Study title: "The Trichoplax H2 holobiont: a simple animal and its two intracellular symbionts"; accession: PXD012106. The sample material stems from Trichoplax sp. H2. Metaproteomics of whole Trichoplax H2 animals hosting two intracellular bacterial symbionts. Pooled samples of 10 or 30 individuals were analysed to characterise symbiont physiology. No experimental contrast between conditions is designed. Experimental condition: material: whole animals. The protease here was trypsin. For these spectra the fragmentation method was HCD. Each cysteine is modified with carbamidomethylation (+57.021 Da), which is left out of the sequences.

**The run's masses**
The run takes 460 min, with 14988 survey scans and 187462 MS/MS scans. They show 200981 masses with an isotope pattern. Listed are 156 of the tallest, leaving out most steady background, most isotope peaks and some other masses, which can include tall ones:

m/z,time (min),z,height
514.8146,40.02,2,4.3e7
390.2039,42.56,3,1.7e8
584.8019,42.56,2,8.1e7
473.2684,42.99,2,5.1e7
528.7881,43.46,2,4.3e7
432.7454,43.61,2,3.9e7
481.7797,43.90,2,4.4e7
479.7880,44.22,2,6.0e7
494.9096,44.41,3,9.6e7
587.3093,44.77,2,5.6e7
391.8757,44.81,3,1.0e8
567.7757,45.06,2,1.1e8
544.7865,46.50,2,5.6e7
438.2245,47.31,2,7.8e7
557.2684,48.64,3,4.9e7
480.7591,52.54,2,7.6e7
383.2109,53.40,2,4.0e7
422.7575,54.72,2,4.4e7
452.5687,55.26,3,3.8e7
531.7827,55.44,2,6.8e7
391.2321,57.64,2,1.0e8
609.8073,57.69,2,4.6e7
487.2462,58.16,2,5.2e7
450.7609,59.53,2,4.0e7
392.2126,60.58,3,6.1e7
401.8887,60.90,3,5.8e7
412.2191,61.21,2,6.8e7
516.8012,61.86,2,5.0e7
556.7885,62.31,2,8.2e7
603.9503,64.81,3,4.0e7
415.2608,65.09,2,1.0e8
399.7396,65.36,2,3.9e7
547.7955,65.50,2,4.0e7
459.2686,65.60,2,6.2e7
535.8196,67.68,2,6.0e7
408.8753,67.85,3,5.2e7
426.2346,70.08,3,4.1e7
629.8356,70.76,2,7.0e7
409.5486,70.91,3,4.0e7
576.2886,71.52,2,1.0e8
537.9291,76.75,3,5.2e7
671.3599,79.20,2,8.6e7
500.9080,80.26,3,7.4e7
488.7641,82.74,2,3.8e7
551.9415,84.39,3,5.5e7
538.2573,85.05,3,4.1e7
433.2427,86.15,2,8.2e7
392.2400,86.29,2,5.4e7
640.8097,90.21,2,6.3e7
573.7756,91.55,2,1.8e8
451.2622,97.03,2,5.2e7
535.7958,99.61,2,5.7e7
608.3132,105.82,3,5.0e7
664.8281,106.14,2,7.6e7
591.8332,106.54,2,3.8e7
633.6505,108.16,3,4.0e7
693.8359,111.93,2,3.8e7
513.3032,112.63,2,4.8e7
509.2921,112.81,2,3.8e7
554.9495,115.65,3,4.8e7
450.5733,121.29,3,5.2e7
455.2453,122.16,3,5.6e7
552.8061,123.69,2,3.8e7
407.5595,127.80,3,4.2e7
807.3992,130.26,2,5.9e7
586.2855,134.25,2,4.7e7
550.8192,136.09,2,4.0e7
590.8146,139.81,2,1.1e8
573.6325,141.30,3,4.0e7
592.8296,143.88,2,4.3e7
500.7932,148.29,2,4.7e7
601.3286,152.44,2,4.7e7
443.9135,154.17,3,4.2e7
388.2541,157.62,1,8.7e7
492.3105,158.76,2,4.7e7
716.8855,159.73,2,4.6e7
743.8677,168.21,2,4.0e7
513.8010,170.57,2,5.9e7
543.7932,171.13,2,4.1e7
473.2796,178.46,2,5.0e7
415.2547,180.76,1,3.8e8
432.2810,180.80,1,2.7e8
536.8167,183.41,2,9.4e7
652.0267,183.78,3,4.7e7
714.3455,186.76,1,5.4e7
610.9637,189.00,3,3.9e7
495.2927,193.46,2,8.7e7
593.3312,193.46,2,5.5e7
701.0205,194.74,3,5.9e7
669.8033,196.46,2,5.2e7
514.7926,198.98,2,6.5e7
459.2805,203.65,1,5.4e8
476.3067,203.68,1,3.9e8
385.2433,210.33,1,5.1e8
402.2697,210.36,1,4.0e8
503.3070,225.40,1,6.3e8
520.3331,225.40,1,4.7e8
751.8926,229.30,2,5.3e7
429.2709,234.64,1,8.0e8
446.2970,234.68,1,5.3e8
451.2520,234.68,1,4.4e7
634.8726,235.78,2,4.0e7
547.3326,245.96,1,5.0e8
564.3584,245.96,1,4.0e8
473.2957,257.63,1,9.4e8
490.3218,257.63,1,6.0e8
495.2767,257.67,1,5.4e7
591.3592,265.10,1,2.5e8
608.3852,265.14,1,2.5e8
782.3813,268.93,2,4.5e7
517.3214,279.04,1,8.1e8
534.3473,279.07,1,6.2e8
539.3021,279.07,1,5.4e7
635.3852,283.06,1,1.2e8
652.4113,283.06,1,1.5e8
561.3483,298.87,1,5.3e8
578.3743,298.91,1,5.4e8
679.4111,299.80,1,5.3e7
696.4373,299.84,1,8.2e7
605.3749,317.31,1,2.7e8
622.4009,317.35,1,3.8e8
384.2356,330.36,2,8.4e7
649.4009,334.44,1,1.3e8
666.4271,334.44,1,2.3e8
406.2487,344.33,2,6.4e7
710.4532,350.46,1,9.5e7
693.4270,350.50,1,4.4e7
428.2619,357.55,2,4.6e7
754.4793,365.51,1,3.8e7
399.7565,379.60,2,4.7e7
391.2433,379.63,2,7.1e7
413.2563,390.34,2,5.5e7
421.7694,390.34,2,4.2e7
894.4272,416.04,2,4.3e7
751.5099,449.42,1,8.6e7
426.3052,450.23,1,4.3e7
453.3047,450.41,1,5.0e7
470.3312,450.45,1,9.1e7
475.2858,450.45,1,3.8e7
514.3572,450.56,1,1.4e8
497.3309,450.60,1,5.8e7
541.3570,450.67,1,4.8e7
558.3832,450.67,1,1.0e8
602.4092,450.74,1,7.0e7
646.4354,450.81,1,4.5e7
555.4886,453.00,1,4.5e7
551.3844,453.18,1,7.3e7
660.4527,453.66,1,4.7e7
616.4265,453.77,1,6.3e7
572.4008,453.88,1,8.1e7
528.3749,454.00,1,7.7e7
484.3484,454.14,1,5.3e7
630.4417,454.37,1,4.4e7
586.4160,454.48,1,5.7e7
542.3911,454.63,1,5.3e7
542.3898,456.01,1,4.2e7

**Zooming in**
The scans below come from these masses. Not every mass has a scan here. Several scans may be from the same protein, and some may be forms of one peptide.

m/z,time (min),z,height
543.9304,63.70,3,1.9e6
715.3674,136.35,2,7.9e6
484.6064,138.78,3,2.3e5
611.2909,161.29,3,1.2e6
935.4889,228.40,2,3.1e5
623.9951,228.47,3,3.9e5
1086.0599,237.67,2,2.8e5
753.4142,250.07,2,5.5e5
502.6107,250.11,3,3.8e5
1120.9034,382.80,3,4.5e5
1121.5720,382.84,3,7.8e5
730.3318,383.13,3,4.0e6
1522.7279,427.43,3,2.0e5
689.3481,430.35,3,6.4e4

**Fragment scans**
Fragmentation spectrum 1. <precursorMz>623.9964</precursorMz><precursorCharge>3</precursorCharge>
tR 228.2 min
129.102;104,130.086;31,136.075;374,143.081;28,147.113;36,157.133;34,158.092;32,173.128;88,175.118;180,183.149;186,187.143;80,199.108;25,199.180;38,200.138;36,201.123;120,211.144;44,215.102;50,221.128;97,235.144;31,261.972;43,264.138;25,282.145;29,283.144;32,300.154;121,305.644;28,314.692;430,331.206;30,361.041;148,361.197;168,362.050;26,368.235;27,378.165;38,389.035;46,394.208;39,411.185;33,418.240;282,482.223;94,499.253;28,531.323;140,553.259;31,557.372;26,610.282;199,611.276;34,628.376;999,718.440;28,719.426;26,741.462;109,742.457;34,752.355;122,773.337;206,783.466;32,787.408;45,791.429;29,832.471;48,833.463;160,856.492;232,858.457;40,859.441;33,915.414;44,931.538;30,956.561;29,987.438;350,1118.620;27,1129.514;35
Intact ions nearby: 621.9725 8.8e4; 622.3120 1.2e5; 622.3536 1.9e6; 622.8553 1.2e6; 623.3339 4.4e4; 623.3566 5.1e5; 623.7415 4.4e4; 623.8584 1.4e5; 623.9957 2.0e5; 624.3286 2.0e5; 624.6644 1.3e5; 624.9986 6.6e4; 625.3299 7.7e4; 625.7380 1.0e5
Sequence: AAPPSEAQYVDIPISGVR
Conf.: 99%
Alternative assignments: n/a
Protein: Acetyltransferase component of pyruvate dehydrogenase complex (TRIADDRAFT_50632, B3S488, Trichoplax adhaerens)
What each peak is:
| m/z | ion |
|---|---|
| 136.075 | Imm-Y |
| 143.081 | b2 |
| 158.092 | y1-NH3 |
| 173.128 | int IS-CO |
| 175.118 | y1 |
| 183.149 | int IP-CO |
| 201.123 | int IS |
| 211.144 | int IP |
| 215.102 | int VD |
| 282.145 | int PPS |
| 314.692 | y6++ |
| 331.206 | y3 |
| 378.165 | int YVD |
| 411.185 | int PPSE |
| 418.240 | y4 |
| 482.223 | int PPSEA |
| 531.323 | y5 |
| 553.259 | b6 |
| 610.282 | int PPSEAQ |
| 628.376 | y6 |
| 741.462 | y7 |
| 752.355 | b8 |
| 856.492 | y8 |
| 915.414 | b9 |
| 1118.620 | y10 |
| 1129.514 | b11 |

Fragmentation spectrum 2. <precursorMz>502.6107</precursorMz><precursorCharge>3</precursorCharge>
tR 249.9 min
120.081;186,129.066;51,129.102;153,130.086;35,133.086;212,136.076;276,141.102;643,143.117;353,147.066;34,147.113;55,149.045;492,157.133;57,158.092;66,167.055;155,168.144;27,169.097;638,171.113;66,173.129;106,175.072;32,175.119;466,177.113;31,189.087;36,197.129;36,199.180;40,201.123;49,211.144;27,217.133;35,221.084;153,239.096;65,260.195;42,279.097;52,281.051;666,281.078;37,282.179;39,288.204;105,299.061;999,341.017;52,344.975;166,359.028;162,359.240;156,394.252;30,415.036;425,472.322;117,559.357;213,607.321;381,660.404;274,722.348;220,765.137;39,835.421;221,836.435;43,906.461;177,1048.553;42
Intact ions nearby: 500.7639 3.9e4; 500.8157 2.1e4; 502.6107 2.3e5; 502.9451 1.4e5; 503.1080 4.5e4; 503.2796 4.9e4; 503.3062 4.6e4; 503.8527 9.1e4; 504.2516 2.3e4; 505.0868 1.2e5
Sequence: GLSSISSDVTSLALR
Conf.: 99%
Alternative assignments: n/a
Protein: Acetyltransferase component of pyruvate dehydrogenase complex (TRIADDRAFT_50632, B3S488, Trichoplax adhaerens)
What each peak is:
| m/z | ion |
|---|---|
| 143.117 | a2 |
| 158.092 | y1-NH3 |
| 171.113 | b2 |
| 175.119 | y1 |
| 288.204 | y2 |
| 359.240 | y3 |
| 472.322 | y4 |
| 559.357 | y5 |
| 660.404 | y6 |
| 1048.553 | y10 |

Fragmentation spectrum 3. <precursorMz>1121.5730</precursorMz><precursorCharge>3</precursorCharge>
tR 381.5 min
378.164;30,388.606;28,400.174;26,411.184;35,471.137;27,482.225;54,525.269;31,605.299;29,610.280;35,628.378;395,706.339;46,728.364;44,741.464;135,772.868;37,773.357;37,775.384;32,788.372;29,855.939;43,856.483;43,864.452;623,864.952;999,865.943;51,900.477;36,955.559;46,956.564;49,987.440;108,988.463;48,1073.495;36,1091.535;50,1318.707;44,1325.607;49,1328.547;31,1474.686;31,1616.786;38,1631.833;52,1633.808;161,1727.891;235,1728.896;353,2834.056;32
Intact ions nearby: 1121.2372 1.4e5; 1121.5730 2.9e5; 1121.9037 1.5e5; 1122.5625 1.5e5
Sequence: KDDVLNFASTPTTTAAPPSEAQ[Deamidated]YVDIPISGVR selected as M+1
Conf.: 70%
Alternative assignments: KDDVLNFASTPTTTAAPPSEAQYVDIPISGVR selected as M+2 (20%)
Deamidation and a 13C precursor both add about 1 Da.
Protein: Acetyltransferase component of pyruvate dehydrogenase complex (TRIADDRAFT_50632, B3S488, Trichoplax adhaerens)
What each peak is, assuming the first:
| m/z | ion |
|---|---|
| 378.164 | int YVD |
| 482.225 | int PPSEA |
| 628.378 | y6 |
| 741.464 | y7 |
| 772.868 | b15-H2O++ |
| 855.939 | y16-H2O++ |
| 856.483 | y8 |
| 864.952 | y16++ |
| 865.943 | b17++ |
| 900.477 | y17++ |
| 955.559 | y9 |
| 956.564 | y9 M+1 |
| 1091.535 | b10 |
| 1318.707 | y12 |
| 1474.686 | b14-NH3 |
| 1616.786 | b16-NH3 |
| 1631.833 | y15 |
| 1633.808 | b16 |
| 1728.896 | y16 |

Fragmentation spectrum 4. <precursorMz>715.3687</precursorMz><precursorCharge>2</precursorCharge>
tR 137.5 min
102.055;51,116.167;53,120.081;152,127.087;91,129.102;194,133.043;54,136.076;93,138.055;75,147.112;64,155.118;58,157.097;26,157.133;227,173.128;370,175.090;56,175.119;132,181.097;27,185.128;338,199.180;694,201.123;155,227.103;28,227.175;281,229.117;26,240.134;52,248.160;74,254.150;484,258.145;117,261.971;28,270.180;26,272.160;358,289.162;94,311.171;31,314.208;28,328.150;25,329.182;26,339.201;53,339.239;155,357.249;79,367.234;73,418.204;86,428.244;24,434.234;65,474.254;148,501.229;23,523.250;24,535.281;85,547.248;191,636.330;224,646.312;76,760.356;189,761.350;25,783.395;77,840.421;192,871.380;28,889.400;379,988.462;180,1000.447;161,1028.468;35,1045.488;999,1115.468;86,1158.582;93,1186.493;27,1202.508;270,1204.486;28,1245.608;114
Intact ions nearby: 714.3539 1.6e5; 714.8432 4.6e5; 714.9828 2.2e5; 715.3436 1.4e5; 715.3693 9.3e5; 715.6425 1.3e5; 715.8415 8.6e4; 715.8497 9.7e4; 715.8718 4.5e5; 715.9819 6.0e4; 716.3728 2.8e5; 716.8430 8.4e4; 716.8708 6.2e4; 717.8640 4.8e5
Sequence: not identified

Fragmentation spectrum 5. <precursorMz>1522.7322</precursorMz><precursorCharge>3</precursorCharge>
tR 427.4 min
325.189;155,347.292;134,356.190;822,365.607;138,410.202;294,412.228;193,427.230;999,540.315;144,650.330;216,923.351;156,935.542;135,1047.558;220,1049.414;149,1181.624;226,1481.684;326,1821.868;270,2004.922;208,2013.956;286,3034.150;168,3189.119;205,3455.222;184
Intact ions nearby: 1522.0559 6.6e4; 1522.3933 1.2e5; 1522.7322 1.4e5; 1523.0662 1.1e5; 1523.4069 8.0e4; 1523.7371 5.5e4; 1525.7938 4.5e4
Sequence: no reliable match

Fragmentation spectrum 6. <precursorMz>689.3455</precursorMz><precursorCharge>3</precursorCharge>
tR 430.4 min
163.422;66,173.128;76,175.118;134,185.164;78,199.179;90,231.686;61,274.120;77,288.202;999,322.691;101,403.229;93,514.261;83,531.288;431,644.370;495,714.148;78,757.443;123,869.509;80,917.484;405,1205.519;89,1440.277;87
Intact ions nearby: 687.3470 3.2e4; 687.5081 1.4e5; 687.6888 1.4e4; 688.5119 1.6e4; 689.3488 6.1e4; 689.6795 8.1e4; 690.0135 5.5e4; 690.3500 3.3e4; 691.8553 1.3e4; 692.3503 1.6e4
Sequence: N[Deamidated]GSTSLQAEFLCLLQDLR
Conf.: 85%
Alternative assignments: n/a
Protein: Ubiquitin carboxyl-terminal hydrolase 40 ubiquitin-like domain-containing protein (TRIADDRAFT_54059, B3RQZ9, Trichoplax adhaerens)
What each peak is:
| m/z | ion |
|---|---|
| 175.118 | y1 |
| 274.120 | int LC |
| 288.202 | y2 |
| 322.691 | y5++ |
| 403.229 | y3 |
| 514.261 | y4-NH3 |
| 531.288 | y4 |
| 644.370 | y5 |
| 917.484 | y7 |

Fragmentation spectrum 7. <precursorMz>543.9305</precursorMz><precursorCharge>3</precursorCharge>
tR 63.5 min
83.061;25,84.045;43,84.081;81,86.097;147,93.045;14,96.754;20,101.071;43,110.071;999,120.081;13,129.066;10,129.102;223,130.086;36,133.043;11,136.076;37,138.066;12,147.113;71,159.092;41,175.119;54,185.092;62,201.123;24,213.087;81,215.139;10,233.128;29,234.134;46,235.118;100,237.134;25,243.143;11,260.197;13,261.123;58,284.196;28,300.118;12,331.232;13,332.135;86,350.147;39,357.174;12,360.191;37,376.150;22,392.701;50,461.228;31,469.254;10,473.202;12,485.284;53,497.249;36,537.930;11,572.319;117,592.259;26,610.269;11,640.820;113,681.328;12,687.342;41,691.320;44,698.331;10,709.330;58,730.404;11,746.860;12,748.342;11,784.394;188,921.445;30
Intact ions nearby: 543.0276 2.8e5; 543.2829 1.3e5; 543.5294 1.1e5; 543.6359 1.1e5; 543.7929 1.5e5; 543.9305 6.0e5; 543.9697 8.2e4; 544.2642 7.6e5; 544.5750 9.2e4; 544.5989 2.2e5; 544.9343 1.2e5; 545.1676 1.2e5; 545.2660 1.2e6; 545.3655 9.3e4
Sequence: HPDPYVHPDSPGGVR
Conf.: 99%
Alternative assignments: n/a
Protein: NADH dehydrogenase [ubiquinone] 1 beta subcomplex subunit 9 (TRIADDRAFT_8831, B3RZJ6, Trichoplax adhaerens)
What each peak is:
| m/z | ion |
|---|---|
| 110.071 | Imm-H |
| 136.076 | Imm-Y |
| 175.119 | y1 |
| 185.092 | int SP |
| 213.087 | int PD |
| 233.128 | int PY-CO |
| 235.118 | b2 |
| 237.134 | int VH |
| 243.143 | y5++ |
| 261.123 | int PY |
| 300.118 | int PDS |
| 332.135 | b3-H2O |
| 350.147 | b3 |
| 360.191 | int PYV |
| 376.150 | int DPY |
| 392.701 | y8++ |
| 461.228 | y9++ |
| 473.202 | int PDPY |
| 485.284 | y5 |
| 497.249 | int PYVH |
| 537.930 | parent-H2O+++ |
| 572.319 | y6 |
| 592.259 | b5-H2O |
| 610.269 | b5 |
| 640.820 | y12++ |
| 687.342 | y7 |
| 691.320 | b6-H2O |
| 698.331 | y13++ |
| 709.330 | b6 |
| 746.860 | y14++ |
| 784.394 | y8 |
| 921.445 | y9 |

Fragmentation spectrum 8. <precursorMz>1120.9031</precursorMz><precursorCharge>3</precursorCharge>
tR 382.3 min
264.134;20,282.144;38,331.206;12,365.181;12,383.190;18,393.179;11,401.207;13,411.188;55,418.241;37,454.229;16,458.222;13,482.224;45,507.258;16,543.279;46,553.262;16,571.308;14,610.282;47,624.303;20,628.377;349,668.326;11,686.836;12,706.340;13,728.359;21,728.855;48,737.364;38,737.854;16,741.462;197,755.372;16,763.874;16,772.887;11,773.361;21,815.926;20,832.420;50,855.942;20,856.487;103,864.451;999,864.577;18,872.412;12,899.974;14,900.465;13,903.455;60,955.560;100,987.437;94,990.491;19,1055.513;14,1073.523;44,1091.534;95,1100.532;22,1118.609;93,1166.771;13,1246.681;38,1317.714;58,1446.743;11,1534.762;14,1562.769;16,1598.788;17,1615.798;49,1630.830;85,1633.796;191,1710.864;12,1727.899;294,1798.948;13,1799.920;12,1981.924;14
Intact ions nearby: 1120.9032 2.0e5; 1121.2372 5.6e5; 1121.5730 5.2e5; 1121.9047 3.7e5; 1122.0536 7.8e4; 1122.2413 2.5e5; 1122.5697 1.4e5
Compared with scan 1, the neutral mass is about 1490.72 Da heavier. Recurring here: scan 1's y3, y4, y6, y7, y8 and y10. Shifted by that mass: scan 1's b2 to 1633.796 (b16 here).
Sequence: KDDVLNFASTPTTTAAPPSEAQYVDIPISGVR
Conf.: 99%
Alternative assignments: n/a
Protein: Acetyltransferase component of pyruvate dehydrogenase complex (TRIADDRAFT_50632, B3S488, Trichoplax adhaerens)
What each peak is:
| m/z | ion |
|---|---|
| 264.134 | int PPS-H2O |
| 282.144 | int PPS |
| 331.206 | y3 |
| 411.188 | int PPSE |
| 418.241 | y4 |
| 458.222 | b4 |
| 482.224 | int PPSEA |
| 543.279 | int PTTTAA |
| 571.308 | b5 |
| 610.282 | int PPSEAQ |
| 628.377 | y6 |
| 668.326 | b6-NH3 |
| 686.836 | b13-H2O++ |
| 737.364 | b14-H2O++ |
| 737.854 | b14-NH3++ |
| 741.462 | y7 |
| 772.887 | b15-H2O++ |
| 815.926 | y15++ |
| 832.420 | b7 |
| 855.942 | y16-NH3++ |
| 856.487 | y8 |
| 864.451 | y16++ |
| 899.974 | y17++ |
| 903.455 | b8 |
| 955.560 | y9 |
| 990.491 | b9 |
| 1073.523 | b10-H2O |
| 1091.534 | b10 |
| 1118.609 | y10 |
| 1246.681 | y11 |
| 1317.714 | y12 |
| 1446.743 | y13 |
| 1562.769 | b15 |
| 1615.798 | b16-H2O |
| 1630.830 | y15 |
| 1633.796 | b16 |
| 1710.864 | y16-NH3 |
| 1727.899 | y16 |
| 1798.948 | y17 |

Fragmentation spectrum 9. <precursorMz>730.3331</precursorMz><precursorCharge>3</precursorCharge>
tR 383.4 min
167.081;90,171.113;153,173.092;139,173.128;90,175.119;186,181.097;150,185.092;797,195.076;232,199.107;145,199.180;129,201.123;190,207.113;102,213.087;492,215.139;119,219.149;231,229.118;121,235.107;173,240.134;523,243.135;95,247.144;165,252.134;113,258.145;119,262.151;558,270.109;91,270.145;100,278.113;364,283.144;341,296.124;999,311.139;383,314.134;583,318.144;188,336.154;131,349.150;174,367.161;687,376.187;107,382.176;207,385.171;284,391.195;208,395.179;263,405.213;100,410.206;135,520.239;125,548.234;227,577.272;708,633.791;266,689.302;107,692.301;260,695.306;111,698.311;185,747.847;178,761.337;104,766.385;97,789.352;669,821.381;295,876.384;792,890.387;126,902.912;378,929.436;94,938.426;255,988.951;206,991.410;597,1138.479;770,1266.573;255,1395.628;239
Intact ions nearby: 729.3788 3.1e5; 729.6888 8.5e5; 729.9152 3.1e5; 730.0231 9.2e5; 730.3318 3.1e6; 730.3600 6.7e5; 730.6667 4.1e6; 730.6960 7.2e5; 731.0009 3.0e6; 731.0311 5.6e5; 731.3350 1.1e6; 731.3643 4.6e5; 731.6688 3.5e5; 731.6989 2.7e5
Sequence: unknown

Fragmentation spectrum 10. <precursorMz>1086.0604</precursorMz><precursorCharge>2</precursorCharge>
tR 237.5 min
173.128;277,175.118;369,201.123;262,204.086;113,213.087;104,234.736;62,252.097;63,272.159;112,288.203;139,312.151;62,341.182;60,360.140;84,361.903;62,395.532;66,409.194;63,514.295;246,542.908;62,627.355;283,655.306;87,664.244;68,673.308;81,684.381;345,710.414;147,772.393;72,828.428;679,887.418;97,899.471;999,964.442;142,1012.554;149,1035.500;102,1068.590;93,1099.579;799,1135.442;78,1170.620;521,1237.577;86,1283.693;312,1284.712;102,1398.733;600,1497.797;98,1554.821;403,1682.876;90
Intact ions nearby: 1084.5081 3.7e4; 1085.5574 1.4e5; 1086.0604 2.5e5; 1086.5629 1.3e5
Sequence: SIASEQGVDLASIAGSGPGGQIR selected as M+1
Conf.: 99%
Alternative assignments: n/a
Protein: Acetyltransferase component of pyruvate dehydrogenase complex (TRIADDRAFT_50632, B3S488, Trichoplax adhaerens)
What each peak is:
| m/z | ion |
|---|---|
| 173.128 | a2 |
| 175.118 | y1 |
| 201.123 | b2 |
| 272.159 | b3 |
| 288.203 | y2 |
| 341.182 | b4-H2O |
| 627.355 | y6 |
| 655.306 | b7-H2O |
| 673.308 | b7 |
| 684.381 | y7 |
| 772.393 | b8 |
| 828.428 | y9 |
| 887.418 | b9 |
| 899.471 | y10 |
| 1012.554 | y11 |
| 1099.579 | y12 |
| 1170.620 | y13 |
| 1283.693 | y14 |
| 1398.733 | y15 |
| 1497.797 | y16 |
| 1554.821 | y17 |
| 1682.876 | y18 |

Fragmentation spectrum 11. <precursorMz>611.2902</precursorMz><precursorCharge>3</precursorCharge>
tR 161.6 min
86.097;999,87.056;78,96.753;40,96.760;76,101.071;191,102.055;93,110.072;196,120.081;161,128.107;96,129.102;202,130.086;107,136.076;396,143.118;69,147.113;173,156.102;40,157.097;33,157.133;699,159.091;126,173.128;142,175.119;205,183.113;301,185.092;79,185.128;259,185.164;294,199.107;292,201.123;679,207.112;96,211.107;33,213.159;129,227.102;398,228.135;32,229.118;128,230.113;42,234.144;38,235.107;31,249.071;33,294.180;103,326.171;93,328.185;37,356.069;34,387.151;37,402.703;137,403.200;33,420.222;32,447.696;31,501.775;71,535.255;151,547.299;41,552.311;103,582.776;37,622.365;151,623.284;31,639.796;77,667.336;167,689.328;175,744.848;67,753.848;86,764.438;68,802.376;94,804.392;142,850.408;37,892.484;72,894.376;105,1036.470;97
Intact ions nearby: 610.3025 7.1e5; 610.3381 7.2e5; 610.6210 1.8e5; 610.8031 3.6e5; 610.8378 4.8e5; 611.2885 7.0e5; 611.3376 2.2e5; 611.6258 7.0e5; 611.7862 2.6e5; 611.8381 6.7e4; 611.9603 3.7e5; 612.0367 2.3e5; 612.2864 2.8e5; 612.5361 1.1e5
Sequence: EVPEVNSSWHDTYIR
Conf.: 99%
Alternative assignments: n/a
Protein: Acetyltransferase component of pyruvate dehydrogenase complex (TRIADDRAFT_50632, B3S488, Trichoplax adhaerens)
What each peak is:
| m/z | ion |
|---|---|
| 86.097 | Imm-L/I |
| 87.056 | Imm-N |
| 102.055 | a1 |
| 110.072 | Imm-H |
| 136.076 | Imm-Y |
| 159.091 | Imm-W |
| 175.119 | y1 |
| 199.107 | int PE-CO |
| 201.123 | a2 |
| 211.107 | b2-H2O |
| 227.102 | int PE |
| 229.118 | b2 |
| 326.171 | b3 |
| 402.703 | y6++ |
| 535.255 | y13+++ |
| 552.311 | y4 |
| 582.776 | y9++ |
| 639.796 | y10++ |
| 667.336 | y5 |
| 689.328 | y11++ |
| 744.848 | y12-H2O++ |
| 753.848 | y12++ |
| 802.376 | y13++ |
| 804.392 | y6 |

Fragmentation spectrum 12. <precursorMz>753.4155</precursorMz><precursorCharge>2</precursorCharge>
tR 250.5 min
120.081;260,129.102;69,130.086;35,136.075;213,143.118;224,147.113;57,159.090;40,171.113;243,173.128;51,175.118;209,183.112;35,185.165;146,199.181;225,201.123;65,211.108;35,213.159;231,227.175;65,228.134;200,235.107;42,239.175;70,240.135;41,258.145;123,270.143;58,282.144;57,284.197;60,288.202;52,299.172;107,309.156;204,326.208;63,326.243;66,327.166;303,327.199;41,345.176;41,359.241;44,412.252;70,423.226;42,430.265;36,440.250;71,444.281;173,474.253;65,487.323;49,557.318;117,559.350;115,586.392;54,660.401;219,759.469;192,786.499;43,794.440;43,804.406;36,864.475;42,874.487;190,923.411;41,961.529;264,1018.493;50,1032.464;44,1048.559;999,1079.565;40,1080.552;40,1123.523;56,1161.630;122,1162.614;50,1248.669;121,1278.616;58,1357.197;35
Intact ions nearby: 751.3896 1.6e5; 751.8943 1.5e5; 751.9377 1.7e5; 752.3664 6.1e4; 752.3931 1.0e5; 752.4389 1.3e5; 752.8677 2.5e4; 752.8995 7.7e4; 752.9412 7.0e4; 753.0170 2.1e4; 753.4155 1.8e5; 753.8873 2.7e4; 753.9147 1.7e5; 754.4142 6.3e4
The same neutral mass as scan 2, in a different charge state. The peaks in common include scan 2's b2, y1, y2, y3, y5, y6 and y10.
Sequence: GLSSISSDVTSLALR
Conf.: 99%
Alternative assignments: n/a
Protein: Acetyltransferase component of pyruvate dehydrogenase complex (TRIADDRAFT_50632, B3S488, Trichoplax adhaerens)
What each peak is:
| m/z | ion |
|---|---|
| 143.118 | a2 |
| 171.113 | b2 |
| 173.128 | int LS-CO |
| 175.118 | y1 |
| 183.112 | int LS-H2O |
| 201.123 | int LS |
| 240.135 | b3-H2O |
| 258.145 | b3 |
| 288.202 | y2 |
| 327.166 | b4-H2O |
| 345.176 | b4 |
| 359.241 | y3 |
| 440.250 | b5-H2O |
| 559.350 | y5 |
| 660.401 | y6 |
| 759.469 | y7 |
| 874.487 | y8 |
| 961.529 | y9 |
| 1048.559 | y10 |
| 1161.630 | y11 |
| 1248.669 | y12 |

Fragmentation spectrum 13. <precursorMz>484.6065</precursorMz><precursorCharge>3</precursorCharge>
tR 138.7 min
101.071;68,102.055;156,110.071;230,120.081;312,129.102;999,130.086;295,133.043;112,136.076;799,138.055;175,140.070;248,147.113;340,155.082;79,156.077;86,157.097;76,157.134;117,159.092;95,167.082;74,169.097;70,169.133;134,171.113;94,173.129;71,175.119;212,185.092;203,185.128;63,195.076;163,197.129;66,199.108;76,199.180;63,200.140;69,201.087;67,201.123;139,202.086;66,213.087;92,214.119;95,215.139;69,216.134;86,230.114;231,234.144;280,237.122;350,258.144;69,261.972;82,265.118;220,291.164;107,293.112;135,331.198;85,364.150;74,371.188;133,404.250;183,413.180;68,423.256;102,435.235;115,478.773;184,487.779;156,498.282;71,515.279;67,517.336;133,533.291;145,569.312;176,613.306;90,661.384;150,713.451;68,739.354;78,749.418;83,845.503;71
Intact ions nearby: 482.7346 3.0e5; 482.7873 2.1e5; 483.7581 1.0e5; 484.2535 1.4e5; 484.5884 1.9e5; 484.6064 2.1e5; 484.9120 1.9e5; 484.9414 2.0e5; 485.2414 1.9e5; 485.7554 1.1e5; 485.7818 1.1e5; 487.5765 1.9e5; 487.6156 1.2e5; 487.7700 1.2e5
Sequence: LSVHAACPVLIGSK
Conf.: 99%
Alternative assignments: n/a
Protein: procollagen-proline 4-dioxygenase (TRIADDRAFT_59899, B3S6R5, Trichoplax adhaerens)
What each peak is:
| m/z | ion |
|---|---|
| 110.071 | Imm-H |
| 129.102 | y1-H2O |
| 130.086 | y1-NH3 |
| 133.043 | Imm-C(cam) |
| 147.113 | y1 |
| 173.129 | a2 |
| 201.123 | b2 |
| 216.134 | y2-H2O |
| 234.144 | y2 |
| 258.144 | int IGS |
| 291.164 | y3 |
| 404.250 | y4 |
| 517.336 | y5 |
| 713.451 | y7 |
| 739.354 | b7 |

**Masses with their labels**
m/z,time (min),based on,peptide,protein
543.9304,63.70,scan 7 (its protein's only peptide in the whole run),HPDPYVHPDSPGGVR,NADH dehydrogenase [ubiquinone] 1 beta subcomplex subunit 9 (B3RZJ6) (rests on one peptide)
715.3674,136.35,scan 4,unknown,-
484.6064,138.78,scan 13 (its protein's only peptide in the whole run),LSVHAACPVLIGSK,procollagen-proline 4-dioxygenase (B3S6R5) (rests on one peptide)
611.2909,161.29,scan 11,EVPEVNSSWHDTYIR,Acetyltransferase component of pyruvate dehydrogenase complex (B3S488)
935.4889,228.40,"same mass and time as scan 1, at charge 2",AAPPSEAQYVDIPISGVR,Acetyltransferase component of pyruvate dehydrogenase complex (B3S488)
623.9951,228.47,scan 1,AAPPSEAQYVDIPISGVR,Acetyltransferase component of pyruvate dehydrogenase complex (B3S488)
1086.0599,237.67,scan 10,SIASEQGVDLASIAGSGPGGQIR selected as M+1,Acetyltransferase component of pyruvate dehydrogenase complex (B3S488)
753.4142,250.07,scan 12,GLSSISSDVTSLALR,Acetyltransferase component of pyruvate dehydrogenase complex (B3S488)
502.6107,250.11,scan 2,GLSSISSDVTSLALR,Acetyltransferase component of pyruvate dehydrogenase complex (B3S488)
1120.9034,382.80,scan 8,KDDVLNFASTPTTTAAPPSEAQYVDIPISGVR,Acetyltransferase component of pyruvate dehydrogenase complex (B3S488)
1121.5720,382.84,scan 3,KDDVLNFASTPTTTAAPPSEAQ[Deamidated]YVDIPISGVR selected as M+1 (uncertain),Acetyltransferase component of pyruvate dehydrogenase complex (B3S488)
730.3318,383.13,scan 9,unknown,-
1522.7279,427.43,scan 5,unknown,-
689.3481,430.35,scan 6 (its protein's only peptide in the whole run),N[Deamidated]GSTSLQAEFLCLLQDLR,Ubiquitin carboxyl-terminal hydrolase 40 ubiquitin-like domain-containing protein (B3RQZ9) (rests on one peptide)

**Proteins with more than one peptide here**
- Scans 1, 2, 3, 8, 10, 11 and 12: 5 peptides of Acetyltransferase component of pyruvate dehydrogenase complex (TRIADDRAFT_50632, B3S488, Trichoplax adhaerens). These scans cover residues 135-189, 250-264 and 293-307 of its 408 residues.